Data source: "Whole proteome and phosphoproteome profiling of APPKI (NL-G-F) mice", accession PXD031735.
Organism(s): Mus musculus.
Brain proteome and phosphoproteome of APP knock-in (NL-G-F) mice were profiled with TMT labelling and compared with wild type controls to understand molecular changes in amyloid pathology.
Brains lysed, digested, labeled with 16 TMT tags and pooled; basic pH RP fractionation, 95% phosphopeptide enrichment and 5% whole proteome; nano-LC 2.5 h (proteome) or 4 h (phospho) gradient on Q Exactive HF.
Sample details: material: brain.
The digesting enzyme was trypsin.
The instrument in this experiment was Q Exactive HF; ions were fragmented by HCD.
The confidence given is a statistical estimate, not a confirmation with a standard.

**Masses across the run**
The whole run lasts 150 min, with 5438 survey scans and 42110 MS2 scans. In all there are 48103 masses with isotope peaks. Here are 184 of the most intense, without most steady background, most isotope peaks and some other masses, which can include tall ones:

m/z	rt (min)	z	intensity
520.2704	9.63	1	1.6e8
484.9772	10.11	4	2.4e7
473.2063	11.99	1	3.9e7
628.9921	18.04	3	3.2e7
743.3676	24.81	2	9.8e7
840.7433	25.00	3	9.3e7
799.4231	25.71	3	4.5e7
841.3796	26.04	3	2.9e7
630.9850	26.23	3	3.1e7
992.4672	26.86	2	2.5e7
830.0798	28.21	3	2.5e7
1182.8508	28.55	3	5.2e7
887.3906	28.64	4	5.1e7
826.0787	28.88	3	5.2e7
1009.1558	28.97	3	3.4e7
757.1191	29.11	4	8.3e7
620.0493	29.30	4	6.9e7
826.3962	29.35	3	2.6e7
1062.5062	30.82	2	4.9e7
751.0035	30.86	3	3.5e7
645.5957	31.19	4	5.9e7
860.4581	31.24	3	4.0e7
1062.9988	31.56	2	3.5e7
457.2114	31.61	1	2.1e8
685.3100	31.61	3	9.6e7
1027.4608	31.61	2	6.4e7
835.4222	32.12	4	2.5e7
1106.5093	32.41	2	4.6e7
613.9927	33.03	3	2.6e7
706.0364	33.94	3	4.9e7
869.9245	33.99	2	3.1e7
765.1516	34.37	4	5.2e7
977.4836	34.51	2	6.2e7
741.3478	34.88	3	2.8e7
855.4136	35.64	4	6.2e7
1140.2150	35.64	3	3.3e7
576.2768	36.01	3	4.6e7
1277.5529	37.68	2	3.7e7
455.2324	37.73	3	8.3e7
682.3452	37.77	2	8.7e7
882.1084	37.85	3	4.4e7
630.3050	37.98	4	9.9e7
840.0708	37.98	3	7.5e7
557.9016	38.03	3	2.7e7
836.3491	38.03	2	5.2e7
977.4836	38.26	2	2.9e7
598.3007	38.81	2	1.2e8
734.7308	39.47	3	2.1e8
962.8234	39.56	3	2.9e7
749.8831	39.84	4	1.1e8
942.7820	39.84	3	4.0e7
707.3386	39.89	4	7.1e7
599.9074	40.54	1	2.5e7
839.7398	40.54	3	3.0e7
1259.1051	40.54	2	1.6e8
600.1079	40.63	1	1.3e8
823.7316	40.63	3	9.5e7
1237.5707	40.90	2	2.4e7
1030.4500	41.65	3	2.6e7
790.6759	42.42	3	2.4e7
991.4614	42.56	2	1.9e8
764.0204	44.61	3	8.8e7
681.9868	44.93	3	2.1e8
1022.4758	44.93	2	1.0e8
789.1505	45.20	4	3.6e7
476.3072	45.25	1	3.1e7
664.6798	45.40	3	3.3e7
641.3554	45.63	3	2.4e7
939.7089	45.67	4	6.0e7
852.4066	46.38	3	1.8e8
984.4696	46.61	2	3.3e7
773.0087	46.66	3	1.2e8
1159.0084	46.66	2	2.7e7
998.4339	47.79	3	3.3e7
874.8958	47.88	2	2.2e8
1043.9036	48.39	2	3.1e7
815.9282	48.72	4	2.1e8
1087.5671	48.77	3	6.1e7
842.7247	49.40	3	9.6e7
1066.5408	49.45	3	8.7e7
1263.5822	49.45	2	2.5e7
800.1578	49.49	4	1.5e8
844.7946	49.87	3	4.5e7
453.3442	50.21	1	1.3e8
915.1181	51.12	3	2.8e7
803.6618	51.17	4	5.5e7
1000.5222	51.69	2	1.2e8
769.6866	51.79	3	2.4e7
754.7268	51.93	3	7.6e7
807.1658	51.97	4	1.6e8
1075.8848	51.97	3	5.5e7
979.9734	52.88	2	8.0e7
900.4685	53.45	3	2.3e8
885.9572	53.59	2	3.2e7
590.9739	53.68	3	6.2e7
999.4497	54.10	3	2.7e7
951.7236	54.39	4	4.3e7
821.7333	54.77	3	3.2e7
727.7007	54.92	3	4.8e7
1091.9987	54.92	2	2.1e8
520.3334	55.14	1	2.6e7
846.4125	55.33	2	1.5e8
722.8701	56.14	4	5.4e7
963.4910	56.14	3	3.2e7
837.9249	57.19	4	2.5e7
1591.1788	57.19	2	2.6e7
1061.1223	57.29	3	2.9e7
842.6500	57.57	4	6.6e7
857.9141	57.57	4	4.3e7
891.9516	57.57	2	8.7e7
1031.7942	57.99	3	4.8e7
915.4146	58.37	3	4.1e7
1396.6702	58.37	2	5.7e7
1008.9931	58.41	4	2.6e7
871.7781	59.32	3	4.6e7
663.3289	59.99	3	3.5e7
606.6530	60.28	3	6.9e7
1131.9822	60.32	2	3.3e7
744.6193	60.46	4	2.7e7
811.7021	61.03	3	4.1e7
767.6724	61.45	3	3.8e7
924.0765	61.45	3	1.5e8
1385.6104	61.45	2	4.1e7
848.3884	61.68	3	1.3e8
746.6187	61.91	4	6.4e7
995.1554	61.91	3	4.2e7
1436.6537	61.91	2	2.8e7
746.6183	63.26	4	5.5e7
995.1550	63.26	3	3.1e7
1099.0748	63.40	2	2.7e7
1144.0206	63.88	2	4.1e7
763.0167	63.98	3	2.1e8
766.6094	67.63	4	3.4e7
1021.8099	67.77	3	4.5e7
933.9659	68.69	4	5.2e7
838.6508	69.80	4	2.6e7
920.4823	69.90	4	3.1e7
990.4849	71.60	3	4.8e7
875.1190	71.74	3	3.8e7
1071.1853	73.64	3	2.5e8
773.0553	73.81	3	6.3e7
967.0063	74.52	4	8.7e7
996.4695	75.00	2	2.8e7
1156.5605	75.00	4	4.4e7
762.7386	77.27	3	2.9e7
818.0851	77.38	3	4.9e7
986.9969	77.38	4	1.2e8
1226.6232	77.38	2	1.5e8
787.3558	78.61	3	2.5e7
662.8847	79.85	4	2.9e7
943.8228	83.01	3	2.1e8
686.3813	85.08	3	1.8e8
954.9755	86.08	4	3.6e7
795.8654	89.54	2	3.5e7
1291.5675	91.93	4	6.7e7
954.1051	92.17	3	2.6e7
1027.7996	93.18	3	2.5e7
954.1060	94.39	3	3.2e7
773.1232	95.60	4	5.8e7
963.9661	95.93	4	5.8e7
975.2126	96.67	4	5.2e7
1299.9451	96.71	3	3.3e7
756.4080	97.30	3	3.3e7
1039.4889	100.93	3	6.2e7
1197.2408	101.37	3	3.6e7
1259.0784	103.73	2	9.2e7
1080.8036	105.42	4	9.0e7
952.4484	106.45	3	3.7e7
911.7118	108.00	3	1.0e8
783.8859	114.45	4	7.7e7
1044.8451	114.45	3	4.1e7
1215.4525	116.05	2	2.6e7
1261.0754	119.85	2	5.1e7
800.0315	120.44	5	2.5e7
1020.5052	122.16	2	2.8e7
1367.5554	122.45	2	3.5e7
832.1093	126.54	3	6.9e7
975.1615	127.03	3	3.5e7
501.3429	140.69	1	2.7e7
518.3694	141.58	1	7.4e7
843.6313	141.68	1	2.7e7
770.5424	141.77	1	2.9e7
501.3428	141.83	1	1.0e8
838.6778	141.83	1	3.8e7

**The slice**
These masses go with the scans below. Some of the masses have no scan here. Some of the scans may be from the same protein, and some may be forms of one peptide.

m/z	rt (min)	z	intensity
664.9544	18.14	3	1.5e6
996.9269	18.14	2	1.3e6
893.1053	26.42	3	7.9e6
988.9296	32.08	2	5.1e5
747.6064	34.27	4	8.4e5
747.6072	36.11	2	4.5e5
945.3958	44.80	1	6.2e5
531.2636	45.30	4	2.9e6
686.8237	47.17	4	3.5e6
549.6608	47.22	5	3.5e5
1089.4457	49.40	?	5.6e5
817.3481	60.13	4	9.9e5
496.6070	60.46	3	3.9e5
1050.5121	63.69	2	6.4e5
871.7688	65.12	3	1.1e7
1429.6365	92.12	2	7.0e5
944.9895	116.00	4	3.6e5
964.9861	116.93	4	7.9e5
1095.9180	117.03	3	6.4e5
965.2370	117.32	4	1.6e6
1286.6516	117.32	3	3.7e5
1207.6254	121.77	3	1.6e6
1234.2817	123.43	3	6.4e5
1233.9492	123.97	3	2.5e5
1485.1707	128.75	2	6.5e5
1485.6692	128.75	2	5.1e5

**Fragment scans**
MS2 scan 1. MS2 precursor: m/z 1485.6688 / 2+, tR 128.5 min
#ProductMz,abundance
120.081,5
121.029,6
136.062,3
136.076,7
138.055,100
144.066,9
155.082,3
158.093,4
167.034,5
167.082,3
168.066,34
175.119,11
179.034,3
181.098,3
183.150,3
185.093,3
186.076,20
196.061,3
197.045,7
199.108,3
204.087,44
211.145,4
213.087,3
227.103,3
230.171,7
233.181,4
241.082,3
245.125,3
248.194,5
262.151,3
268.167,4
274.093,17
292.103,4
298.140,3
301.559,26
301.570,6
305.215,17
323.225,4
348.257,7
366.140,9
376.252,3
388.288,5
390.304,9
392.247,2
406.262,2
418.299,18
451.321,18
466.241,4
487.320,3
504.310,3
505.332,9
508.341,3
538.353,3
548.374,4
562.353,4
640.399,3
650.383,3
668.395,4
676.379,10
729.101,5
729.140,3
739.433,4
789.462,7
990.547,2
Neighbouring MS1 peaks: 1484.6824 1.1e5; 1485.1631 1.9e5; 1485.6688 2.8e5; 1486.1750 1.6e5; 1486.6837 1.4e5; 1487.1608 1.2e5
Fragment annotation: 175.119 y1 +R, 262.151 y2 +S, 466.241 y4 +GF, 676.379 y6 +PL, 789.462 y7 +L, 418.299 b1 +[TMTpro]-L, 505.332 b2 +S, 668.395 b3 +Y, 739.433 b4 +A, 158.093 y1-NH3, 245.125 y2-NH3, 487.320 b2-H2O, 650.383 b3-H2O, 390.304 a1, 640.399 a3, 120.081 imm F, 136.076 imm Y, 305.215 intact tag
Top hit: [TMTpro]-LSYAS[Phospho]AESLETM[Oxidation]S[Phospho]EAELPLGFSR isolated at M+2 (outside chance, 25%); else [TMTpro]-LSYAS[Phospho]AESLET[Phospho]M[Oxidation]SEAELPLGFSR isolated at M+2 (outside chance, 20%); else [TMTpro]-LSYAS[Phospho]AES[Phospho]LETM[Oxidation]SEAELPLGFSR isolated at M+2 (outside chance, 15%); else [TMTpro]-LSYASAES[Phospho]LETM[Oxidation]S[Phospho]EAELPLGFSR isolated at M+2 (outside chance, 10%)

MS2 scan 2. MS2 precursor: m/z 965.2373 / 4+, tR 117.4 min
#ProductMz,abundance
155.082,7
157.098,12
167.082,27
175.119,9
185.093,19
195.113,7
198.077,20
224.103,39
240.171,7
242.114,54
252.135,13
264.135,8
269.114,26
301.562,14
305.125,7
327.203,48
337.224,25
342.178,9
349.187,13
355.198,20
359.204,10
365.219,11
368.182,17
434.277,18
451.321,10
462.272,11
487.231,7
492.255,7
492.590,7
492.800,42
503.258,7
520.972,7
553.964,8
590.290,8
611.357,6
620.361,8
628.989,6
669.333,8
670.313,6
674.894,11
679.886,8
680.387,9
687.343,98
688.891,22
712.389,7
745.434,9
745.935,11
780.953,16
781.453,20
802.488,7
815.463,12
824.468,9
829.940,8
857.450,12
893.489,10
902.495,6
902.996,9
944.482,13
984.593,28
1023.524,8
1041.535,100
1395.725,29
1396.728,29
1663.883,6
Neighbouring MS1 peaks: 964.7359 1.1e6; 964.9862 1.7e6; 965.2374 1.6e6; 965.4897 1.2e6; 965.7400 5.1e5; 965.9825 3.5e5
Fragment annotation: 175.119 y1 +R, 359.204 y3 +PS, 503.258 y5 +GS, 252.135 y5^2, 590.290 y6 +S, 687.343 y7 +P, 857.450 y9 +GL, 944.482 y10 +S, 1041.535 y11 +P, 1395.725 y15, 802.488 b4, 492.255 b10^3, 829.940 b12^2 +LA, 342.178 y3-NH3, 669.333 y7-H2O, 670.313 y7-NH3, 1023.524 y11-H2O, 984.593 b6-H3PO4, 492.800 b6-H3PO4^2, 620.361 b9-H3PO4^2, 688.891 b10-H3PO4^2, 745.434 b11-H3PO4^2, 780.953 b12-H3PO4^2, 824.468 b13-H3PO4^2, 155.082 internal PG, 157.098 internal PS-CO, 167.082 internal PS-H2O, 185.093 internal PS, 195.113 internal PP, 224.103 internal PSG-H2O, 242.114 internal PSG, 349.187 internal PPPG, 355.198 internal GLPS, 365.219 internal PPGL, 462.272 internal PPPGL, 492.590 b10^3 13C, 745.935 b11-H3PO4^2 13C, 781.453 b12-H3PO4^2 13C, 1396.728 y15 13C
Top hit: [TMTpro]-RLNNLS[Phospho]PASHLASSS[Phospho]PPPGLPSGLPSGLPSGSPSR isolated at M+2 (favoured, 75%); else [TMTpro]-RLNNLS[Phospho]PASHLASS[Phospho]SPPPGLPSGLPSGLPSGSPSR isolated at M+2 (outside chance, 15%)

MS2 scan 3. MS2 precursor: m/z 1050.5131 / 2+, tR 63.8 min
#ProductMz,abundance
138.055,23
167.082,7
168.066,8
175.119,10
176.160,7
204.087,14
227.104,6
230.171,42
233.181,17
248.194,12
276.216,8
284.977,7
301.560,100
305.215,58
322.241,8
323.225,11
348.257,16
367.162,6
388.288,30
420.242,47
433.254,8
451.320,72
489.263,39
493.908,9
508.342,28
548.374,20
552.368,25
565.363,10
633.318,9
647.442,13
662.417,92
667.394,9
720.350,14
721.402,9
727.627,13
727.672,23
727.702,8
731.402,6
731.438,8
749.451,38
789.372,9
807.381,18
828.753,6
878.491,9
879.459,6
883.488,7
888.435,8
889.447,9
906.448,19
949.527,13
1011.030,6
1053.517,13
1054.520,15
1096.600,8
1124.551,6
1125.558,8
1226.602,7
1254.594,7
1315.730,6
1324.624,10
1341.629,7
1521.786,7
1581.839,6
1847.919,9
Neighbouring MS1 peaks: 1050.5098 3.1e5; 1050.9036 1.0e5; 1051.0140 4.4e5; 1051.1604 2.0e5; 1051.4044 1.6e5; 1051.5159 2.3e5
Fragment annotation: 451.320 y1 +K[TMTpro], 508.342 y2 +G, 565.363 y3 +G, 662.417 y4 +P, 749.451 y5 +S, 878.491 y6 +E, 949.527 y7 +A, 1096.600 y8 +F, 420.242 b1 +[TMTpro]-D, 731.438 y5-H2O, 489.263 b2-H3PO4, 633.318 b4-H3PO4, 720.350 b5-H3PO4, 807.381 b6-H3PO4, 906.448 b7-H3PO4, 1053.517 b8-H3PO4, 1124.551 b9-H3PO4, 305.215 intact tag, 1054.520 b8-H3PO4 13C
Top hit: [TMTpro]-DS[Phospho]GSSSVFAESPGGK[TMTpro] (uncertain, 45%); else [TMTpro]-DSGS[Phospho]SSVFAESPGGK[TMTpro] (outside chance, 25%); else [TMTpro]-DSGSS[Phospho]SVFAESPGGK[TMTpro] (outside chance, 15%); else [TMTpro]-DSGSSS[Phospho]VFAESPGGK[TMTpro] (outside chance, 10%)

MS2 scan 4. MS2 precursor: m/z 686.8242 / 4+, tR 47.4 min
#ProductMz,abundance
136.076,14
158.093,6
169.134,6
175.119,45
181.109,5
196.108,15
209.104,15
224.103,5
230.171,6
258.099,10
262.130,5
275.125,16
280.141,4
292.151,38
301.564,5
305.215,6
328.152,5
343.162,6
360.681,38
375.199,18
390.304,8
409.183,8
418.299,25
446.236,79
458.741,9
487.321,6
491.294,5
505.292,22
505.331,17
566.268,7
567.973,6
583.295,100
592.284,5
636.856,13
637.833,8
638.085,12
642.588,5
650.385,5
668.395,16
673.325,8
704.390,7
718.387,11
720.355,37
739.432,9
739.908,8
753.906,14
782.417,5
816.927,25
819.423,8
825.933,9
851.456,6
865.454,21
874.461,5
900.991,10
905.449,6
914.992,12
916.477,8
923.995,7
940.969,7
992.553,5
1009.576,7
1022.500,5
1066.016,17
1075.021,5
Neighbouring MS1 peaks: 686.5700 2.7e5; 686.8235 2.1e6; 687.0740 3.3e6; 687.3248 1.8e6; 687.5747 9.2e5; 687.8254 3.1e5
Fragment annotation: 175.119 y1 +R, 375.199 y3 +AE, 446.236 y4 +A, 583.295 y5 +H, 292.151 y5^2, 720.355 y6 +H, 360.681 y6^2, 819.423 y7 +V, 916.477 y8 +P, 458.741 y8^2, 418.299 b1 +[TMTpro]-L, 505.331 b2 +S, 668.395 b3 +Y, 739.432 b4 +A, 1009.576 b7 +GGR, 505.292 b7^2, 158.093 y1-NH3, 566.268 y5-NH3, 487.321 b2-H2O, 650.385 b3-H2O, 992.553 b7-NH3, 636.856 b10-H3PO4^2, 718.387 b11-H3PO4^2, 753.906 b12-H3PO4^2, 782.417 b13-H3PO4^2, 390.304 a1, 181.109 internal HA-CO, 209.104 internal HA, 275.125 internal HH, 280.141 internal HAA, 409.183 internal HAAE, 136.076 imm Y, 305.215 intact tag
Top hit: [TMTpro]-LSYAGGRPPS[Phospho]YAGS[Phospho]PVHHAAER (probable, 95%)

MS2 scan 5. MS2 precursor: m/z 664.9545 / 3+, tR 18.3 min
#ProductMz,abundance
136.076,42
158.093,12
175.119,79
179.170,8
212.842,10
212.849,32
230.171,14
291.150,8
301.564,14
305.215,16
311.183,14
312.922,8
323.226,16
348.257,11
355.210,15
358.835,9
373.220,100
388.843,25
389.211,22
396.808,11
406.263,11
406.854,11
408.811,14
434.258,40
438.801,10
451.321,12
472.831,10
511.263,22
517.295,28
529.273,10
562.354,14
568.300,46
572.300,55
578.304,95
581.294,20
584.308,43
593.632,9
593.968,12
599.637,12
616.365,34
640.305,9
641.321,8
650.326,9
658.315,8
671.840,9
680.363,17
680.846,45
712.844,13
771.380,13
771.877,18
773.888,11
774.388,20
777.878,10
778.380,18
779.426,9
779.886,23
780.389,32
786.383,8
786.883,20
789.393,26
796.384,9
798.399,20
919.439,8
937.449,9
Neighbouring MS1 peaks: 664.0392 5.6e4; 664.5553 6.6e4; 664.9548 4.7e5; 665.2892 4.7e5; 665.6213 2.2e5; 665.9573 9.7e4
Fragment annotation: 175.119 y1 +R, 373.220 y3 +PT, 434.258 b1 +[TMTpro]-E, 581.294 b2 +M[Oxidation], 680.363 b3 +V, 158.093 y1-NH3, 355.210 y3-H2O, 529.273 y5-H3PO4, 658.315 y6-H3PO4, 517.295 b2-CH4SO, 616.365 b3-CH4SO, 779.426 b4-CH4SO, 406.263 a1, 136.076 imm Y, 305.215 intact tag
Top hit: [TMTpro]-EM[Oxidation]VYAS[Phospho]RESS[Phospho]PTR (uncertain, 45%); else [TMTpro]-EM[Oxidation]VY[Phospho]ASRESS[Phospho]PTR (uncertain, 40%)

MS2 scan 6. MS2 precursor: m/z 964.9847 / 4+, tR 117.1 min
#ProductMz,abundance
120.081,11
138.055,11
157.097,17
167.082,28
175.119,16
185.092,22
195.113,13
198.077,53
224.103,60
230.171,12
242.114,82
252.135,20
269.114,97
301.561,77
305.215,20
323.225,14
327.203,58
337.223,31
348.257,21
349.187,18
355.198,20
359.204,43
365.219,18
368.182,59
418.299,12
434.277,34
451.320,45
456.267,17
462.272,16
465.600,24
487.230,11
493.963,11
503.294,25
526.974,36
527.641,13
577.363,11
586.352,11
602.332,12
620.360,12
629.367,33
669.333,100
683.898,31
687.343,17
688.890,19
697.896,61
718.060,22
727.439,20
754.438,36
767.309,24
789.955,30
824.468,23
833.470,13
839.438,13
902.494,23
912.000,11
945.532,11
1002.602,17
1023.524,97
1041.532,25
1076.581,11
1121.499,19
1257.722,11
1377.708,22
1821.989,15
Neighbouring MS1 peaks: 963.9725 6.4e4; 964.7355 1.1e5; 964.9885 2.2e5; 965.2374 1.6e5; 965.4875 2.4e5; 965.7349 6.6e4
Fragment annotation: 175.119 y1 +R, 359.204 y3 +PS, 767.309 y7, 1121.499 y11, 1002.602 b6, 1257.722 b9 +PAS, 629.367 b9^2, 697.896 b10^2 +H, 465.600 b10^3, 754.438 b11^2 +L, 503.294 b11^3, 789.955 b12^2 +A, 526.974 b12^3, 833.470 b13^2 +S, 669.333 y7-H3PO4, 839.438 y9-H3PO4, 1023.524 y11-H3PO4, 1377.708 y15-H3PO4, 620.360 b9-H2O^2, 688.890 b10-H2O^2, 824.468 b13-H2O^2, 1821.989 b15-H3PO4, 224.103 internal PSG-H2O, 242.114 internal PSG, 252.135 internal PPG, 349.187 internal PPPG, 355.198 internal GLPS, 365.219 internal PPGL, 462.272 internal PPPGL, 305.215 intact tag
Top hit: [TMTpro]-RLNNLSPASHLASSS[Phospho]PPPGLPSGLPSGLPSGS[Phospho]PSR isolated at M+1 (uncertain, 55%); else [TMTpro]-RLNNLSPASHLAS[Phospho]SSPPPGLPSGLPSGLPSGS[Phospho]PSR isolated at M+1 (outside chance, 10%); else [TMTpro]-RLNNLSPASHLASS[Phospho]SPPPGLPSGLPSGLPSGS[Phospho]PSR isolated at M+1 (outside chance, 10%); else [TMTpro]-RLNNLSPASHLASSS[Phospho]PPPGLPSGLPSGLPS[Phospho]GSPSR isolated at M+1 (outside chance, 5%)

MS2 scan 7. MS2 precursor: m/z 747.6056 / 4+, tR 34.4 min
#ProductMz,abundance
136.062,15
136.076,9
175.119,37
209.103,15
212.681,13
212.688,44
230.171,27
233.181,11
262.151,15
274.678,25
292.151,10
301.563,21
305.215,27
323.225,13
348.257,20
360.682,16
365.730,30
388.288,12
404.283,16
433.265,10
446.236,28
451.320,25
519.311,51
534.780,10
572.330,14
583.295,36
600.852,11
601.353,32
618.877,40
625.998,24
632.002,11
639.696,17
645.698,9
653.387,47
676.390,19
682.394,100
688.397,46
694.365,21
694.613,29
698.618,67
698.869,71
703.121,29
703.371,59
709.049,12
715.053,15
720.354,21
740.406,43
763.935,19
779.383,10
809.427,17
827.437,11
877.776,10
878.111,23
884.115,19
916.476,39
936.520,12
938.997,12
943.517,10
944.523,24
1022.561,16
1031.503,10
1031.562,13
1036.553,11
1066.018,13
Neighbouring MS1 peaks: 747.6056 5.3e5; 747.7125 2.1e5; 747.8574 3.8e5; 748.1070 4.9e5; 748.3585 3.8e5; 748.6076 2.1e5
Compared with scan 4, the neutral mass is about 243.13 Da heavier. Recurring here: that scan's y1, y4, y5, y5^2, y6, y6^2 and y8.
Fragment annotation: 175.119 y1 +R, 446.236 y4 +AAE, 583.295 y5 +H, 292.151 y5^2, 720.354 y6 +H, 360.682 y6^2, 916.476 y8 +PV, 274.678 b2^2 +[TMTpro]-SR, 779.383 y15-H3PO4^2, 1031.503 y20-H3PO4^2, 365.730 b4-H3PO4^2, 136.076 imm Y, 305.215 intact tag
Top hit: [TMTpro]-SRLS[Phospho]YAGGRPPSYAGS[Phospho]PVHHAAER (uncertain, 60%); else [TMTpro]-S[Phospho]RLSYAGGRPPSYAGS[Phospho]PVHHAAER (outside chance, 15%); else [TMTpro]-SRLS[Phospho]YAGGRPPS[Phospho]YAGSPVHHAAER (outside chance, 10%)

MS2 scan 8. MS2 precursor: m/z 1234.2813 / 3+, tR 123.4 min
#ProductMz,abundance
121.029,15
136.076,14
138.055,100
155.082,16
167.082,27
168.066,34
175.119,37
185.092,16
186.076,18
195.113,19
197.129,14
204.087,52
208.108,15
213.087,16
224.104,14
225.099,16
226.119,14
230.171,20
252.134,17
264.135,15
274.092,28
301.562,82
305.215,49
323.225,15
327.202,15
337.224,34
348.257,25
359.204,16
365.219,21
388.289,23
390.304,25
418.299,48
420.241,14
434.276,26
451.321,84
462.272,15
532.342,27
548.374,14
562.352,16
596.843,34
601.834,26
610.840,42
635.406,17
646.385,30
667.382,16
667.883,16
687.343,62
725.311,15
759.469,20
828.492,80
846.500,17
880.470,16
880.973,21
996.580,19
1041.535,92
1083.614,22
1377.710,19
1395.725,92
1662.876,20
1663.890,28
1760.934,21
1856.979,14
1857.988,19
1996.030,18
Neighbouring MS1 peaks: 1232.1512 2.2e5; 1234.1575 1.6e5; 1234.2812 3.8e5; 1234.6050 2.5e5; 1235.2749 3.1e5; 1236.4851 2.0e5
Fragment annotation: 175.119 y1 +R, 359.204 y3 +PS, 252.134 y5^2 +GS, 687.343 y7 +PS, 1041.535 y11, 1395.725 y15, 1662.876 y18 +PGL, 880.470 y19^2 +P, 1856.979 y20 +P, 418.299 b1 +[TMTpro]-L, 532.342 b2 +N, 646.385 b3 +N, 759.469 b4 +L, 1377.710 y15-H2O, 828.492 b5-H3PO4, 996.580 b7-H3PO4, 1083.614 b8-H3PO4, 610.840 b9-H3PO4^2, 667.382 b10-H3PO4^2, 390.304 a1, 365.219 internal PPGL, 462.272 internal PPPGL, 305.215 intact tag, 667.883 b10-H3PO4^2 13C, 880.973 y19^2 13C, 1663.890 y18 13C, 1857.988 y20 13C
Top hit: [TMTpro]-LNNLS[Phospho]PASHLASSS[Phospho]PPPGLPSGLPSGLPSGSPSR isolated at M+1 (uncertain, 50%); else [TMTpro]-LNNLSPAS[Phospho]HLASSS[Phospho]PPPGLPSGLPSGLPSGSPSR isolated at M+1 (outside chance, 20%); else [TMTpro]-LNNLS[Phospho]PASHLASS[Phospho]SPPPGLPSGLPSGLPSGSPSR isolated at M+1 (outside chance, 10%); else [TMTpro]-LNNLS[Phospho]PASHLAS[Phospho]SSPPPGLPSGLPSGLPSGSPSR isolated at M+1 (outside chance, 10%)

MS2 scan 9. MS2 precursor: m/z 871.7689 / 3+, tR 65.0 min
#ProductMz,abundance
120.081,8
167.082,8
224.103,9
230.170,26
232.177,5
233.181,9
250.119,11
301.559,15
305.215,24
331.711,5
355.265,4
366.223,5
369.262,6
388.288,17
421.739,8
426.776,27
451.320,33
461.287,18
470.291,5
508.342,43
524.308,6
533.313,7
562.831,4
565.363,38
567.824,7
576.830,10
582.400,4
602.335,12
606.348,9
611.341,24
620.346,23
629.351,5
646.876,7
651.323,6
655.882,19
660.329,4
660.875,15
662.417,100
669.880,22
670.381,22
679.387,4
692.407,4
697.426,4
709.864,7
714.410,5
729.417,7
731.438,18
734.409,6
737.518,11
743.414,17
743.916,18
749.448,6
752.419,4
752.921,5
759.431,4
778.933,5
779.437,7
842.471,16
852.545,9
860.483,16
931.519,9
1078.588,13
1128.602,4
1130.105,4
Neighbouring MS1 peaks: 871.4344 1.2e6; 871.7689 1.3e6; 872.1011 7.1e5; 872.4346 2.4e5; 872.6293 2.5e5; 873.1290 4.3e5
Fragment annotation: 451.320 y1 +K[TMTpro], 508.342 y2 +G, 565.363 y3 +G, 662.417 y4 +P, 331.711 y4^2, 737.518 b1 +[TMTpro]-K[TMTpro], 369.262 b1^2, 852.545 b2 +D, 426.776 b2^2, 731.438 y5-H3PO4, 366.223 y5-H3PO4^2, 860.483 y6-H3PO4, 931.519 y7-H3PO4, 1078.588 y8-H3PO4, 461.287 b3-H3PO4^2, 533.313 b5-H3PO4^2, 576.830 b6-H3PO4^2, 620.346 b7-H3PO4^2, 660.329 b7-H2O^2, 669.880 b8-H3PO4^2, 709.864 b8-H2O^2, 743.414 b9-H3PO4^2, 778.933 b10-H3PO4^2, 120.081 imm F, 305.215 intact tag, 670.381 b8-H3PO4^2 13C, 743.916 b9-H3PO4^2 13C, 779.437 b10-H3PO4^2 13C
Top hit: [TMTpro]-K[TMTpro]DS[Phospho]GSSSVFAES[Phospho]PGGK[TMTpro] isolated at M+1 (uncertain, 50%); else [TMTpro]-K[TMTpro]DSGS[Phospho]SSVFAES[Phospho]PGGK[TMTpro] isolated at M+1 (uncertain, 40%)

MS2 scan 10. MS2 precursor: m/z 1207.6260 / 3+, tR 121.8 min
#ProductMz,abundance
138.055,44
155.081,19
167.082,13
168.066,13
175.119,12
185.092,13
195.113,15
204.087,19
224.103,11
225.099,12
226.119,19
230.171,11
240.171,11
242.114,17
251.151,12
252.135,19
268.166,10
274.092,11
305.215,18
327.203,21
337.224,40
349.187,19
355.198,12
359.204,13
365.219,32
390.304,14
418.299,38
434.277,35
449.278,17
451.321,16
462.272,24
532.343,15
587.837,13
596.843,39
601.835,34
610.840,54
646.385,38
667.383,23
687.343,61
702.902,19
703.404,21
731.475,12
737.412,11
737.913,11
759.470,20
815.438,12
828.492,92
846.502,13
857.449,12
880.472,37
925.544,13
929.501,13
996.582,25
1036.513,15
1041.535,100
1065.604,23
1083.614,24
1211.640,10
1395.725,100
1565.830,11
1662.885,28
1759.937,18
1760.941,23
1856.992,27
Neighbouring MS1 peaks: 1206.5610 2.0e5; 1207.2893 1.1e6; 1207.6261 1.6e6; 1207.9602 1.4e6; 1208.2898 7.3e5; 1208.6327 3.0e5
Fragment annotation: 175.119 y1 +R, 359.204 y3 +PS, 252.135 y5^2 +GS, 687.343 y7 +PS, 857.449 y9 +GL, 1041.535 y11 +PS, 1211.640 y13 +GL, 1395.725 y15 +PS, 1565.830 y17 +GL, 1662.885 y18 +P, 1759.937 y19 +P, 880.472 y19^2, 1856.992 y20 +P, 418.299 b1 +[TMTpro]-L, 532.343 b2 +N, 646.385 b3 +N, 759.470 b4 +L, 828.492 b5-H3PO4, 925.544 b6-H3PO4, 996.582 b7-H3PO4, 1083.614 b8-H3PO4, 610.840 b9-H3PO4^2, 667.383 b10-H3PO4^2, 702.902 b11-H3PO4^2, 390.304 a1, 731.475 a4, 155.081 internal PG, 167.082 internal SP-H2O, 185.092 internal SP, 195.113 internal PP, 224.103 internal PSG-H2O, 225.099 internal SH, 242.114 internal PSG, 251.151 internal HL, 268.166 internal PGL, 349.187 internal PPPG, 355.198 internal GLPS, 365.219 internal PPGL, 462.272 internal PPPGL, 305.215 intact tag, 703.404 b11-H3PO4^2 13C, 1760.941 y19 13C
Top hit: [TMTpro]-LNNLS[Phospho]PASHLASSSPPPGLPSGLPSGLPSGSPSR isolated at M+1 (uncertain, 60%); else [TMTpro]-LNNLSPAS[Phospho]HLASSSPPPGLPSGLPSGLPSGSPSR isolated at M+1 (outside chance, 35%)

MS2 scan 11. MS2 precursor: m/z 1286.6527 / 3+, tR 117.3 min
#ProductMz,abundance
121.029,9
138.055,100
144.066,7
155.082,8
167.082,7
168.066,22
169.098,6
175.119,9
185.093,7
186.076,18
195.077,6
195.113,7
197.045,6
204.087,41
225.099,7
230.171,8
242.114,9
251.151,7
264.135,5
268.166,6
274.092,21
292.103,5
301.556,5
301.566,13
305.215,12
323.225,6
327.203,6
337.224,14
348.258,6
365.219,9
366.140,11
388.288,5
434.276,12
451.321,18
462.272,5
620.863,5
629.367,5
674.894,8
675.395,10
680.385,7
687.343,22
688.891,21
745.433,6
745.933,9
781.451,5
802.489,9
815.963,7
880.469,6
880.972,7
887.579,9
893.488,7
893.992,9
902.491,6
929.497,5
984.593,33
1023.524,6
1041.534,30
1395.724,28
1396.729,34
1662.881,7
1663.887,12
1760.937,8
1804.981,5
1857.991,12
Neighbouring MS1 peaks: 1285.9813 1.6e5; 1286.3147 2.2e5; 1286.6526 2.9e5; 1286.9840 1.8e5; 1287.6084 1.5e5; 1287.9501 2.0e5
Fragment annotation: 175.119 y1 +R, 687.343 y7, 1041.534 y11, 1395.724 y15, 1662.881 y18 +PGL, 880.469 y19^2 +P, 802.489 b4, 1023.524 y11-H2O, 984.593 b6-H3PO4, 688.891 b10-H3PO4^2, 745.433 b11-H3PO4^2, 242.114 internal PSG, 268.166 internal PGL, 365.219 internal PPGL, 462.272 internal PPPGL, 305.215 intact tag, 745.933 b11-H3PO4^2 13C, 880.972 y19^2 13C, 1396.729 y15 13C, 1663.887 y18 13C
Top hit: [TMTpro]-RLNNLS[Phospho]PASHLASSS[Phospho]PPPGLPSGLPSGLPSGSPSR isolated at M+2 (uncertain, 50%); else [TMTpro]-RLNNLS[Phospho]PASHLASS[Phospho]SPPPGLPSGLPSGLPSGSPSR isolated at M+2 (outside chance, 15%); else [TMTpro]-RLNNLS[Phospho]PASHLAS[Phospho]SSPPPGLPSGLPSGLPSGSPSR isolated at M+2 (outside chance, 15%); else [TMTpro]-RLNNLSPAS[Phospho]HLASSS[Phospho]PPPGLPSGLPSGLPSGSPSR isolated at M+2 (outside chance, 5%)

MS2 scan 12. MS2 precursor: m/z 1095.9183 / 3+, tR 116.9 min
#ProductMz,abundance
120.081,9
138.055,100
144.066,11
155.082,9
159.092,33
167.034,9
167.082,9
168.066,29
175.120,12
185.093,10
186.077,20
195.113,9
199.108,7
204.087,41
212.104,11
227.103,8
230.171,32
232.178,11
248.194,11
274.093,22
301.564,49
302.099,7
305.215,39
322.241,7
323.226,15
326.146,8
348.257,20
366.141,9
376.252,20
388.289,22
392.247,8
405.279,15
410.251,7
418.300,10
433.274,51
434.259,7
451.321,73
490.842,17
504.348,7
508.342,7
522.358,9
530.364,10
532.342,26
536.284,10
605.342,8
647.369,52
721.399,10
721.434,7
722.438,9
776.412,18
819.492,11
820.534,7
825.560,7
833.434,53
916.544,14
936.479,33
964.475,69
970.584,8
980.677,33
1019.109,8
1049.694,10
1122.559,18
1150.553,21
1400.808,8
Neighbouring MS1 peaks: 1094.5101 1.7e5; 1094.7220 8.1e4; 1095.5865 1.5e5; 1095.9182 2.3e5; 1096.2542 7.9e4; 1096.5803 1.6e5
Fragment annotation: 451.321 y1 +K[TMTpro], 980.677 y3 +PK[TMTpro], 490.842 y3^2, 433.274 b1 +[TMTpro]-Q, 532.342 b2 +V, 647.369 b3 +D, 776.412 b4 +E, 833.434 b5 +G, 964.475 b6 +M, 1150.553 b7 +W, 1049.694 y4-H3PO4, 970.584 y12-H3PO4^2, 1019.109 y13-H3PO4^2, 405.279 a1, 504.348 a2, 936.479 a6, 1122.559 a7, 302.099 internal DEG, 326.146 internal PNN, 536.284 internal PPNNL, 159.092 imm W, 305.215 intact tag
Top hit: [TMTpro]-QVDEGMWPPPNNLLNQS[Phospho]PK[TMTpro]K[TMTpro] isolated at M+1 (secure, 99%)

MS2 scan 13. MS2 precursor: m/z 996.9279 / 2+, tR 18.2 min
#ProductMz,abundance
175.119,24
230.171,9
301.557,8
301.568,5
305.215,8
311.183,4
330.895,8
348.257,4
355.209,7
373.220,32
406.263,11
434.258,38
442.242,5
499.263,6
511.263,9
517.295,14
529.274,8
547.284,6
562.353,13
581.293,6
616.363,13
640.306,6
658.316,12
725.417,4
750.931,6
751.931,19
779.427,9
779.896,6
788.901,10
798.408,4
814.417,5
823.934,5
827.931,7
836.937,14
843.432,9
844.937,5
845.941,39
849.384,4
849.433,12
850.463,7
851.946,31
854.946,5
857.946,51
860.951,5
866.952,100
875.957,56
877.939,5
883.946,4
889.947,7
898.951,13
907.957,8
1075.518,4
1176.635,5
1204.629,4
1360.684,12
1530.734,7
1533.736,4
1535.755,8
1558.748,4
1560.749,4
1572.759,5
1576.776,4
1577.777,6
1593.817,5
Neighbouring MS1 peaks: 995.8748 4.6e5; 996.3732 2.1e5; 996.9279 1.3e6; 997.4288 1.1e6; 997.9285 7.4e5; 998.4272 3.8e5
Fragment annotation: 175.119 y1 +R, 373.220 y3 +PT, 434.258 b1 +[TMTpro]-E, 581.293 b2 +M[Oxidation], 843.432 b4 +VY, 355.209 y3-H2O, 442.242 y4-H3PO4, 529.274 y5-H3PO4, 658.316 y6-H3PO4, 814.417 y7-H3PO4, 517.295 b2-CH4SO, 616.363 b3-CH4SO, 779.427 b4-CH4SO, 850.463 b5-CH4SO, 406.263 a1, 305.215 intact tag
Top hit: [TMTpro]-EM[Oxidation]VYAS[Phospho]RESS[Phospho]PTR (probable, 85%); else [TMTpro]-EM[Oxidation]VY[Phospho]ASRESS[Phospho]PTR (outside chance, 10%)

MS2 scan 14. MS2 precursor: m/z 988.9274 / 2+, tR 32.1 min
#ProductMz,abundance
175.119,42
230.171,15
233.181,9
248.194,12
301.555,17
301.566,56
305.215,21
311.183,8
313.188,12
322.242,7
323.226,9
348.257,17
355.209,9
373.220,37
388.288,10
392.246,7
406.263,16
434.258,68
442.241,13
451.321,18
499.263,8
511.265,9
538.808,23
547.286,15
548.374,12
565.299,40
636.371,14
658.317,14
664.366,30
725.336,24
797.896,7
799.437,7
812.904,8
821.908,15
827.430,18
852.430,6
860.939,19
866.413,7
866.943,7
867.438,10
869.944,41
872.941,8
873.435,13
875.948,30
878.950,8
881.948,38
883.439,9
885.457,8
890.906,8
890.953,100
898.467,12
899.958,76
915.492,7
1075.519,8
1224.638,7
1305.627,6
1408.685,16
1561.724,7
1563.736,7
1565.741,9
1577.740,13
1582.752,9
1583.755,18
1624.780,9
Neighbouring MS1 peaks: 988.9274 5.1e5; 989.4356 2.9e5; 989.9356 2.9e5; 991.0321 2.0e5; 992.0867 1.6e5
Relative to scan 13, this peptide measures about 16.00 Da lighter. Shared peaks include that scan's b1, y1 and y3. Moved by the same mass: that scan's b2 to 565.299, b4 to 827.430.
Fragment annotation: 175.119 y1 +R, 373.220 y3 +PT, 434.258 b1 +[TMTpro]-E, 565.299 b2 +M, 664.366 b3 +V, 827.430 b4 +Y, 898.467 b5 +A, 355.209 y3-H2O, 442.241 y4-H3PO4, 658.317 y6-H3PO4, 547.286 b2-H2O, 406.263 a1, 636.371 a3, 799.437 a4, 305.215 intact tag
Top hit: [TMTpro]-EMVYAS[Phospho]RESS[Phospho]PTR (probable, 85%); else [TMTpro]-EMVYASRES[Phospho]S[Phospho]PTR (outside chance, 10%)

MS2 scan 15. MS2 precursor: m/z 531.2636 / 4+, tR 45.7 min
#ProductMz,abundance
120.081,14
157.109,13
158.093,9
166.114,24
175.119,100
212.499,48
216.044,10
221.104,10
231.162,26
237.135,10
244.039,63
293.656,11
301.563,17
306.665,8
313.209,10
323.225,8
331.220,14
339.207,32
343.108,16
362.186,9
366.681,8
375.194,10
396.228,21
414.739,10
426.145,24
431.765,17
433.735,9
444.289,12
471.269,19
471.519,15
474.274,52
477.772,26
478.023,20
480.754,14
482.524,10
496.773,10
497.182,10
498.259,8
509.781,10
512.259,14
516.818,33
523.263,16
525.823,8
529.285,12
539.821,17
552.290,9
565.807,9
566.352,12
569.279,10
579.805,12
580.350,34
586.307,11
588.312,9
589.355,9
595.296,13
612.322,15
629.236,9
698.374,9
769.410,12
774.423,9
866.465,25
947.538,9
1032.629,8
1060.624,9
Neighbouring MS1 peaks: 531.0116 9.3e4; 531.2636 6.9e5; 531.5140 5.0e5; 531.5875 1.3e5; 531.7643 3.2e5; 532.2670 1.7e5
Fragment annotation: 175.119 y1 +R, 331.220 y2 +R, 166.114 y2^2, 231.162 b1^2 +[TMTpro]-R, 523.263 b6^2, 579.805 b7^2 +L, 157.109 y1-H2O, 158.093 y1-NH3, 313.209 y2-H2O, 529.285 y4-H3PO4, 866.465 y7-H3PO4, 433.735 y7-H3PO4^2, 339.207 b3-H3PO4^2, 396.228 b4-H3PO4^2, 947.538 b6-H3PO4, 474.274 b6-H3PO4^2, 1060.624 b7-H3PO4, 580.350 b8-H3PO4^2, 120.081 imm F
Top hit: [TMTpro]-RFS[Phospho]NVGLVHTS[Phospho]ERR (probable, 90%); else [TMTpro]-RFS[Phospho]NVGLVHT[Phospho]SERR (outside chance, 10%)

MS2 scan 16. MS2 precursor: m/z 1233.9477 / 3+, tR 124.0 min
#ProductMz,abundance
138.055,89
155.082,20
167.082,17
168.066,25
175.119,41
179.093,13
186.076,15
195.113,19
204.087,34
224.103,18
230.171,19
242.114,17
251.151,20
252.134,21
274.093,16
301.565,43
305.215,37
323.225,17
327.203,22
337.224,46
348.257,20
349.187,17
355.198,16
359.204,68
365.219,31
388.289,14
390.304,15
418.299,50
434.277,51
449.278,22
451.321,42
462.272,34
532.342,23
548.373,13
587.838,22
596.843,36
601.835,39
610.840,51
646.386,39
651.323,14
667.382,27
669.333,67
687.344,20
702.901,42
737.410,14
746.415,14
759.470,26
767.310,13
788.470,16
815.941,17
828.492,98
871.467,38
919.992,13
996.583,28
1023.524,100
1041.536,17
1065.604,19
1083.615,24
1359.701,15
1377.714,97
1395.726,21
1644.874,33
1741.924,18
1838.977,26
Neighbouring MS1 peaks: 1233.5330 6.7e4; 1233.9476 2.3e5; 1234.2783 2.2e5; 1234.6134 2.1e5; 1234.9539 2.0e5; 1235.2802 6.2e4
Fragment annotation: 175.119 y1 +R, 359.204 y3 +PS, 767.310 y7, 418.299 b1 +[TMTpro]-L, 532.342 b2 +N, 646.386 b3 +N, 759.470 b4 +L, 1023.524 b6 +S[Phospho]P, 669.333 y7-H3PO4, 1377.714 y15-H3PO4, 1644.874 y18-H3PO4, 1741.924 y19-H3PO4, 871.467 y19-H3PO4^2, 1838.977 y20-H3PO4, 919.992 y20-H3PO4^2, 828.492 b5-H3PO4, 996.583 b7-H3PO4, 1083.615 b8-H3PO4, 610.840 b9-H3PO4^2, 667.382 b10-H3PO4^2, 702.901 b11-H3PO4^2, 746.415 b12-H3PO4^2, 390.304 a1, 155.082 internal PG, 195.113 internal PP, 224.103 internal PSG-H2O, 242.114 internal PSG, 251.151 internal HL, 252.134 internal PPG, 349.187 internal PPPG, 355.198 internal GLPS, 365.219 internal PPGL, 462.272 internal PPPGL, 305.215 intact tag
Top hit: [TMTpro]-LNNLS[Phospho]PASHLASSSPPPGLPSGLPSGLPSGS[Phospho]PSR (uncertain, 50%); else [TMTpro]-LNNLS[Phospho]PASHLASSSPPPGLPS[Phospho]GLPSGLPSGSPSR (outside chance, 20%); else [TMTpro]-LNNLSPAS[Phospho]HLASSSPPPGLPSGLPSGLPSGS[Phospho]PSR (outside chance, 20%)

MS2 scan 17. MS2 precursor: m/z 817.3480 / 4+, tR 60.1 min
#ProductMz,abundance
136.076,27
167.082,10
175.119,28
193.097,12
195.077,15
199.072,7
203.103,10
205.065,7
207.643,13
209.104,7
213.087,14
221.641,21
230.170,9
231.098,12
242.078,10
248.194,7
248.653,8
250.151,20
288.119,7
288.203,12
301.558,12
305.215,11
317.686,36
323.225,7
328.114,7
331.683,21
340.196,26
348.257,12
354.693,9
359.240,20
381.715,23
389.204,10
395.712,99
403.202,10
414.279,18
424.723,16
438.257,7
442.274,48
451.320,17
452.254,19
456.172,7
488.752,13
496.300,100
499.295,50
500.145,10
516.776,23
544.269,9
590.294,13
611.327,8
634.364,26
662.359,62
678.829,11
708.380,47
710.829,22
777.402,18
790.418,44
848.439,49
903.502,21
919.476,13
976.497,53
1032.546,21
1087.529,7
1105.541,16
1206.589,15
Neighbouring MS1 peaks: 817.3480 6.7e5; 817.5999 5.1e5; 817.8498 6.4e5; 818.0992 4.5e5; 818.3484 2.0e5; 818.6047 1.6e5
Fragment annotation: 175.119 y1 +R, 288.203 y2 +L, 359.240 y3 +A, 496.300 y4 +H, 248.653 y4^2, 611.327 y5 +D, 708.380 y6 +P, 354.693 y6^2, 442.274 b1 +[TMTpro]-H, 221.641 b1^2, 499.295 b2 +G, 250.151 b2^2, 662.359 b3 +Y, 331.683 b3^2, 790.418 b4 +Q, 395.712 b4^2, 903.502 b5 +L, 452.254 b5^2, 1032.546 b6 +E, 516.776 b6^2, 590.294 b7^2 +M[Oxidation], 777.402 y7-H3PO4, 389.204 y7-H3PO4^2, 848.439 y8-H3PO4, 424.723 y8-H3PO4^2, 919.476 y9-H3PO4, 976.497 y10-H3PO4, 488.752 y10-H3PO4^2, 1105.541 y11-H3PO4, 1206.589 y12-H3PO4, 710.829 b10-H3PO4^2, 414.279 a1, 634.364 a3, 203.103 internal TE-CO, 205.065 internal M[Oxidation]G, 209.104 internal HA, 213.087 internal PD, 231.098 internal TE, 288.119 internal TEG, 136.076 imm Y, 305.215 intact tag
Top hit: [TMTpro]-HGYQLEM[Oxidation]GS[Phospho]DVDTETEGAAS[Phospho]PDHALR (probable, 95%)

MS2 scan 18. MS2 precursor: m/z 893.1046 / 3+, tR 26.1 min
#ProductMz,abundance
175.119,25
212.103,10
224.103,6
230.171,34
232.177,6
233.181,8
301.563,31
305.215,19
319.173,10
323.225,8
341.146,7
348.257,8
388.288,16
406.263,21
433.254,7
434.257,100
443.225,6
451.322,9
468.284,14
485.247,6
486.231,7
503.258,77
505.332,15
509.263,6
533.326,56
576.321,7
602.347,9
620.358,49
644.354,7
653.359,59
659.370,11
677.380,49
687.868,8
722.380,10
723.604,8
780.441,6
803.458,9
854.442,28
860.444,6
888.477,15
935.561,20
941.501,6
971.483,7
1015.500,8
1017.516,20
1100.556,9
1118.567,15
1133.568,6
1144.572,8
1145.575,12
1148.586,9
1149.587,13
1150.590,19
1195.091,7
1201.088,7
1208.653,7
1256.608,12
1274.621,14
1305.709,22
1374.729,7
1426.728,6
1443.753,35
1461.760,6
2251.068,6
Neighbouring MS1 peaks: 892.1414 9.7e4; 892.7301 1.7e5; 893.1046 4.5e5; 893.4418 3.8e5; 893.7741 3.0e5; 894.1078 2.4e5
Fragment annotation: 175.119 y1 +R, 319.173 y3 +GS, 503.258 y5 +PS, 935.561 y6 +K[TMTpro], 468.284 y6^2, 576.321 y8^2 +SE, 1208.653 y9 +G, 1305.709 y10 +P, 653.359 y10^2, 434.257 b1 +[TMTpro]-E, 533.326 b2 +V, 620.358 b3 +S, 677.380 b4 +G, 888.477 b6 +PN, 1017.516 b7 +E, 1118.567 b8 +T, 485.247 y5-H2O, 486.231 y5-NH3, 644.354 y10-H2O^2, 1374.729 y11-H3PO4, 687.868 y11-H3PO4^2, 1461.760 y12-H3PO4, 602.347 b3-H2O, 659.370 b4-H2O, 1100.556 b8-H2O, 1274.621 b10-H3PO4, 406.263 a1, 505.332 a2, 860.444 precursor-H3PO4^3, 212.103 internal PN, 341.146 internal PNE, 803.458 internal PGSEK[TMTpro], 305.215 intact tag
Top hit: [TMTpro]-EVSGPNETSS[Phospho]PGSEK[TMTpro]PSGSR (secure, 99%)

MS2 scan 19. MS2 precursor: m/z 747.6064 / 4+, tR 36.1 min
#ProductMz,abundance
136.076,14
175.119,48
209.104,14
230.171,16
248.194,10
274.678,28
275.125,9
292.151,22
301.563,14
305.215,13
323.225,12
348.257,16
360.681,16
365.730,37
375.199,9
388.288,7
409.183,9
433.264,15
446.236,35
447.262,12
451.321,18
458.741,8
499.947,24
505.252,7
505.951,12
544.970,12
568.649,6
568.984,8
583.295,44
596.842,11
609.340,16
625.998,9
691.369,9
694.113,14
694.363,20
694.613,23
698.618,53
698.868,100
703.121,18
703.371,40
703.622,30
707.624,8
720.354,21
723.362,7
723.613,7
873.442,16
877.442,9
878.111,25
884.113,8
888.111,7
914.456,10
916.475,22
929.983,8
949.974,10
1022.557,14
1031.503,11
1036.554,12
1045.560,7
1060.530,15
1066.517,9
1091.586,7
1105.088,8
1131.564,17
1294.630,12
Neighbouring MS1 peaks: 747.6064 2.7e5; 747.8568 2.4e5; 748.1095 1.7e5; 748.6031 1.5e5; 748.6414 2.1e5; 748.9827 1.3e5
Against scan 4, this peptide measures about 243.13 Da heavier. Recurring here: scan 4's y3, y4, y5, y5^2, y6, y6^2, y8 and y8^2.
Fragment annotation: 175.119 y1 +R, 375.199 y3 +AE, 446.236 y4 +A, 583.295 y5 +H, 292.151 y5^2, 720.354 y6 +H, 360.681 y6^2, 916.475 y8 +PV, 458.741 y8^2, 1060.530 y10 +GS, 1131.564 y11 +A, 1294.630 y12 +Y, 274.678 b2^2 +[TMTpro]-SR, 914.456 y18-H3PO4^2, 949.974 y19-H3PO4^2, 1031.503 y20-H3PO4^2, 365.730 b4-H3PO4^2, 447.262 b5-H3PO4^2, 409.183 internal HAAE, 136.076 imm Y, 305.215 intact tag
Top hit: [TMTpro]-SRLS[Phospho]YAGGRPPS[Phospho]YAGSPVHHAAER (probable, 90%); else [TMTpro]-S[Phospho]RLSYAGGRPPS[Phospho]YAGSPVHHAAER (outside chance, 10%)

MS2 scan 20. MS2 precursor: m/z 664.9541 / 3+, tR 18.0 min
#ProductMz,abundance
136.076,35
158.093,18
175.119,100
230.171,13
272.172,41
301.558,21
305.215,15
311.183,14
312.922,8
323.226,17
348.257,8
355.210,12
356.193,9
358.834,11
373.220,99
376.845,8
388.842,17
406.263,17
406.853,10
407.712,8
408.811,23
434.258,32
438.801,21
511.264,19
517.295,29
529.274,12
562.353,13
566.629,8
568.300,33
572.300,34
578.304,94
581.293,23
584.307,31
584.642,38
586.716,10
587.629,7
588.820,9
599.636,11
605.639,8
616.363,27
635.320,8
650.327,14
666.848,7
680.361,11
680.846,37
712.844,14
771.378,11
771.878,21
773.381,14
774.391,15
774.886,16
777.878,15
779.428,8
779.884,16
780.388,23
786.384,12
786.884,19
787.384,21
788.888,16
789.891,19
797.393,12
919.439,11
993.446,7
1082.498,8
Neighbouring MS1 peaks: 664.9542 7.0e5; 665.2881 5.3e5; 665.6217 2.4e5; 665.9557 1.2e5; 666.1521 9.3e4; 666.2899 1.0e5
Same neutral mass as scan 13, in a different charge state and at about the same time. Shared peaks include scan 13's b1, b2, y1 and y3.
Fragment annotation: 175.119 y1 +R, 373.220 y3 +PT, 434.258 b1 +[TMTpro]-E, 581.293 b2 +M[Oxidation], 680.361 b3 +V, 158.093 y1-NH3, 355.210 y3-H2O, 356.193 y3-NH3, 529.274 y5-H3PO4, 407.712 y7-H3PO4^2, 517.295 b2-CH4SO, 616.363 b3-CH4SO, 779.428 b4-CH4SO, 406.263 a1, 136.076 imm Y, 305.215 intact tag
Top hit: [TMTpro]-EM[Oxidation]VYAS[Phospho]RESS[Phospho]PTR (uncertain, 50%); else [TMTpro]-EM[Oxidation]VY[Phospho]ASRESS[Phospho]PTR (outside chance, 35%); else [TMTpro]-EM[Oxidation]VYAS[Phospho]RES[Phospho]SPTR (outside chance, 5%)

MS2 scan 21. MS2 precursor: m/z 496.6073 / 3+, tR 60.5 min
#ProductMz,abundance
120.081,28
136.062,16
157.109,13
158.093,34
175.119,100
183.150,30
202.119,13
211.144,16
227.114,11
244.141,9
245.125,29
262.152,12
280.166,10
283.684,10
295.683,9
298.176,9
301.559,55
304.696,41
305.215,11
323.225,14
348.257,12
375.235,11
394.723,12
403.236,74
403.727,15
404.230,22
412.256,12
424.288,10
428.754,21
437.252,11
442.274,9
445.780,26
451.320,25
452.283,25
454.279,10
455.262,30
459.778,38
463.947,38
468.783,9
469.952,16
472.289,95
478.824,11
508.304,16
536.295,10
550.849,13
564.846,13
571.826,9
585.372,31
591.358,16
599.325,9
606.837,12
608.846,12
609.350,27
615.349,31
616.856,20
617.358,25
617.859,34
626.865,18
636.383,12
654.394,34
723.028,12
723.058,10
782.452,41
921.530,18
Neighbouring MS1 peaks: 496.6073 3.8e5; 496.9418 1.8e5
Fragment annotation: 175.119 y1 +R, 262.152 y2 +S, 375.235 y3 +L, 472.289 y4 +P, 585.372 y5 +L, 452.283 b1 +[TMTpro]-F, 304.696 b2^2 +R, 157.109 y1-H2O, 158.093 y1-NH3, 244.141 y2-H2O, 245.125 y2-NH3, 454.279 y4-H2O, 455.262 y4-NH3, 654.394 y6-H3PO4, 782.452 y7-H3PO4, 591.358 b2-NH3, 403.236 b4-H3PO4^2, 459.778 b5-H3PO4^2, 508.304 b6-H3PO4^2, 564.846 b7-H3PO4^2, 424.288 a1, 463.947 precursor-H3PO4^3, 183.150 internal LP-CO, 211.144 internal LP, 280.166 internal PLS-H2O, 298.176 internal PLS, 120.081 imm F, 305.215 intact tag
Top hit: [TMTpro]-FRQS[Phospho]LPLSR (secure, 99%)

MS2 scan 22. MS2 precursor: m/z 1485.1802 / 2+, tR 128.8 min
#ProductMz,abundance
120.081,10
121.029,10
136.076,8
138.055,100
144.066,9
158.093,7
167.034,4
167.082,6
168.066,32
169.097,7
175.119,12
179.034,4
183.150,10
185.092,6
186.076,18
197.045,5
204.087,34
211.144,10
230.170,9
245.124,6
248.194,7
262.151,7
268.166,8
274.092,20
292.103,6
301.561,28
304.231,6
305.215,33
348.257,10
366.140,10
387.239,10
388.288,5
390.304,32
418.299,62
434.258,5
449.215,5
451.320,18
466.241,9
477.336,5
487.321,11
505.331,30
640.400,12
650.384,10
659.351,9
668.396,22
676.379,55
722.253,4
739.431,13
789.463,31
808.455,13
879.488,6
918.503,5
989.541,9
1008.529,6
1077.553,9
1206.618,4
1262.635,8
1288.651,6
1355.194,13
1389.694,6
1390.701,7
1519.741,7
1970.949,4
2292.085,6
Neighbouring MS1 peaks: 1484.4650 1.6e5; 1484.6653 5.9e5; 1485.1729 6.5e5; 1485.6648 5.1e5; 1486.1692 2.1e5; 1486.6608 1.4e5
Fragment annotation: 175.119 y1 +R, 262.151 y2 +S, 466.241 y4 +GF, 676.379 y6 +PL, 789.463 y7 +L, 918.503 y8 +E, 989.541 y9 +A, 418.299 b1 +[TMTpro]-L, 505.331 b2 +S, 668.396 b3 +Y, 739.431 b4 +A, 158.093 y1-NH3, 245.124 y2-NH3, 449.215 y4-NH3, 659.351 y6-NH3, 1288.651 y12-CH4SO, 1389.694 y13-CH4SO, 487.321 b2-H2O, 650.384 b3-H2O, 808.455 b5-H3PO4, 879.488 b6-H3PO4, 1008.529 b7-H3PO4, 390.304 a1, 477.336 a2, 640.400 a3, 183.150 internal LP-CO, 211.144 internal LP, 268.166 internal PLG, 120.081 imm F, 136.076 imm Y, 305.215 intact tag, 1390.701 y13-CH4SO 13C
Top hit: [TMTpro]-LSYAS[Phospho]AES[Phospho]LETM[Oxidation]SEAELPLGFSR isolated at M+1 (outside chance, 35%); else [TMTpro]-LSYAS[Phospho]AESLET[Phospho]M[Oxidation]SEAELPLGFSR isolated at M+1 (outside chance, 25%); else [TMTpro]-LSYAS[Phospho]AESLETM[Oxidation]S[Phospho]EAELPLGFSR isolated at M+1 (outside chance, 25%)

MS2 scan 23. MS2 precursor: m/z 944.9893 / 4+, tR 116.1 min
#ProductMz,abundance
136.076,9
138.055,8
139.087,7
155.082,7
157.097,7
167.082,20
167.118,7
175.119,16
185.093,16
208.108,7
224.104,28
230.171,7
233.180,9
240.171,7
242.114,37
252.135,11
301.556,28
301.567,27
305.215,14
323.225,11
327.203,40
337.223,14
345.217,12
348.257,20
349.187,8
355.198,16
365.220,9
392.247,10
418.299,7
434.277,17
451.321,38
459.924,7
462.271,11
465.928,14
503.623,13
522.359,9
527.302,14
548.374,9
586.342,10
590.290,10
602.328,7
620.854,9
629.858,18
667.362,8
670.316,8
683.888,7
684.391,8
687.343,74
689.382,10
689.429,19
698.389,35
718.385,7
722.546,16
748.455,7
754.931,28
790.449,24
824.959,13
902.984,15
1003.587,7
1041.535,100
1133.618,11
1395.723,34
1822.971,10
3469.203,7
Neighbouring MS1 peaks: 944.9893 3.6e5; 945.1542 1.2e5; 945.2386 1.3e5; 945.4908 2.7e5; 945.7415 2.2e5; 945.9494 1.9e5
Fragment annotation: 175.119 y1 +R, 252.135 y5^2, 590.290 y6 +S, 687.343 y7 +P, 1041.535 y11, 1395.723 y15, 689.429 b3 +[TMTpro]-RLN[Deamidated], 345.217 b3^2, 1003.587 b6 +NLS, 586.342 b8^2 +PA, 629.858 b9^2 +S, 698.389 b10^2 +H, 465.928 b10^3, 754.931 b11^2 +L, 503.623 b11^3, 790.449 b12^2 +A, 527.302 b12^3, 670.316 y7-NH3, 620.854 b9-H2O^2, 689.382 b10-H2O^2, 824.959 b13-H3PO4^2, 1822.971 b15-H3PO4, 155.082 internal PG, 157.097 internal SP-CO, 167.082 internal SP-H2O, 185.093 internal SP, 224.104 internal PSG-H2O, 242.114 internal PSG, 349.187 internal PPPG, 355.198 internal GLPS, 365.220 internal PPGL, 462.271 internal PPPGL, 305.215 intact tag
Top hit: [TMTpro]-RLN[Deamidated]NLSPASHLAS[Phospho]SSPPPGLPSGLPSGLPSGSPSR (probable, 90%)

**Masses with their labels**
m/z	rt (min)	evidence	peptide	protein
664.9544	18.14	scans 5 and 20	[TMTpro]-EM[Oxidation]VYAS[Phospho]RESS[Phospho]PTR (site uncertain)	Srcin1
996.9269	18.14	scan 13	[TMTpro]-EM[Oxidation]VYAS[Phospho]RESS[Phospho]PTR (site uncertain)	Srcin1
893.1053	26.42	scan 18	[TMTpro]-EVSGPNETSS[Phospho]PGSEK[TMTpro]PSGSR	Srcin1
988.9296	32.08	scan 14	[TMTpro]-EMVYAS[Phospho]RESS[Phospho]PTR (site uncertain)	Srcin1
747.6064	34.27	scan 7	[TMTpro]-SRLS[Phospho]YAGGRPPSYAGS[Phospho]PVHHAAER (site uncertain)	Srcin1
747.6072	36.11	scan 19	[TMTpro]-SRLS[Phospho]YAGGRPPS[Phospho]YAGSPVHHAAER (site uncertain)	Srcin1
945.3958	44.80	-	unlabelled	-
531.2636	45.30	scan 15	[TMTpro]-RFS[Phospho]NVGLVHTS[Phospho]ERR (site uncertain)	Srcin1
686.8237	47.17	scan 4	[TMTpro]-LSYAGGRPPS[Phospho]YAGS[Phospho]PVHHAAER	Srcin1
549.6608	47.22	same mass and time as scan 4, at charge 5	[TMTpro]-LSYAGGRPPS[Phospho]YAGS[Phospho]PVHHAAER	Srcin1
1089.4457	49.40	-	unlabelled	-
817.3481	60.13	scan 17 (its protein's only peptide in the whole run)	[TMTpro]-HGYQLEM[Oxidation]GS[Phospho]DVDTETEGAAS[Phospho]PDHALR	Tenm1 (rests on one peptide)
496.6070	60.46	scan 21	[TMTpro]-FRQS[Phospho]LPLSR	Srcin1
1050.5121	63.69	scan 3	[TMTpro]-DS[Phospho]GSSSVFAESPGGK[TMTpro] (site uncertain)	Srcin1
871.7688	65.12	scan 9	[TMTpro]-K[TMTpro]DS[Phospho]GSSSVFAES[Phospho]PGGK[TMTpro] isolated at M+1 (site uncertain)	Srcin1
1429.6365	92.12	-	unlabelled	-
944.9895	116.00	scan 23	[TMTpro]-RLN[Deamidated]NLSPASHLAS[Phospho]SSPPPGLPSGLPSGLPSGSPSR	Srcin1
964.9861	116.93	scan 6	[TMTpro]-RLNNLSPASHLASSS[Phospho]PPPGLPSGLPSGLPSGS[Phospho]PSR isolated at M+1 (site uncertain)	Srcin1
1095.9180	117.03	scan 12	[TMTpro]-QVDEGMWPPPNNLLNQS[Phospho]PK[TMTpro]K[TMTpro] isolated at M+1	Srcin1
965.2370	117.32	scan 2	[TMTpro]-RLNNLS[Phospho]PASHLASSS[Phospho]PPPGLPSGLPSGLPSGSPSR isolated at M+2 (site uncertain)	Srcin1
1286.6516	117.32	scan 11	[TMTpro]-RLNNLS[Phospho]PASHLASSS[Phospho]PPPGLPSGLPSGLPSGSPSR isolated at M+2 (site uncertain)	Srcin1
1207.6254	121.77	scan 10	[TMTpro]-LNNLS[Phospho]PASHLASSSPPPGLPSGLPSGLPSGSPSR isolated at M+1 (site uncertain)	Srcin1
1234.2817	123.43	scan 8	[TMTpro]-LNNLS[Phospho]PASHLASSS[Phospho]PPPGLPSGLPSGLPSGSPSR isolated at M+1 (site uncertain)	Srcin1
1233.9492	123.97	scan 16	[TMTpro]-LNNLS[Phospho]PASHLASSSPPPGLPSGLPSGLPSGS[Phospho]PSR (site uncertain)	Srcin1
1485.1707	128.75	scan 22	[TMTpro]-LSYAS[Phospho]AES[Phospho]LETM[Oxidation]SEAELPLGFSR isolated at M+1 (site uncertain)	Srcin1
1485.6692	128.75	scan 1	[TMTpro]-LSYAS[Phospho]AESLETM[Oxidation]S[Phospho]EAELPLGFSR isolated at M+2 (only a guess)	Srcin1, if the peptide is right

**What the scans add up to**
- Scans 2, 3, 4, 5, 6, 7, 8, 9, 10, 11, 12, 13, 14, 15, 16, 18, 19, 20, 21, 22 and 23: 12 peptides of SRC kinase signaling inhibitor 1 (Srcin1, Q9QWI6). These scans cover residues 77-90, 204-226, 230-238, 348-419, 577-592, 895-914 and 1213-1232 of its 1250 residues. Scan 1 may belong here too.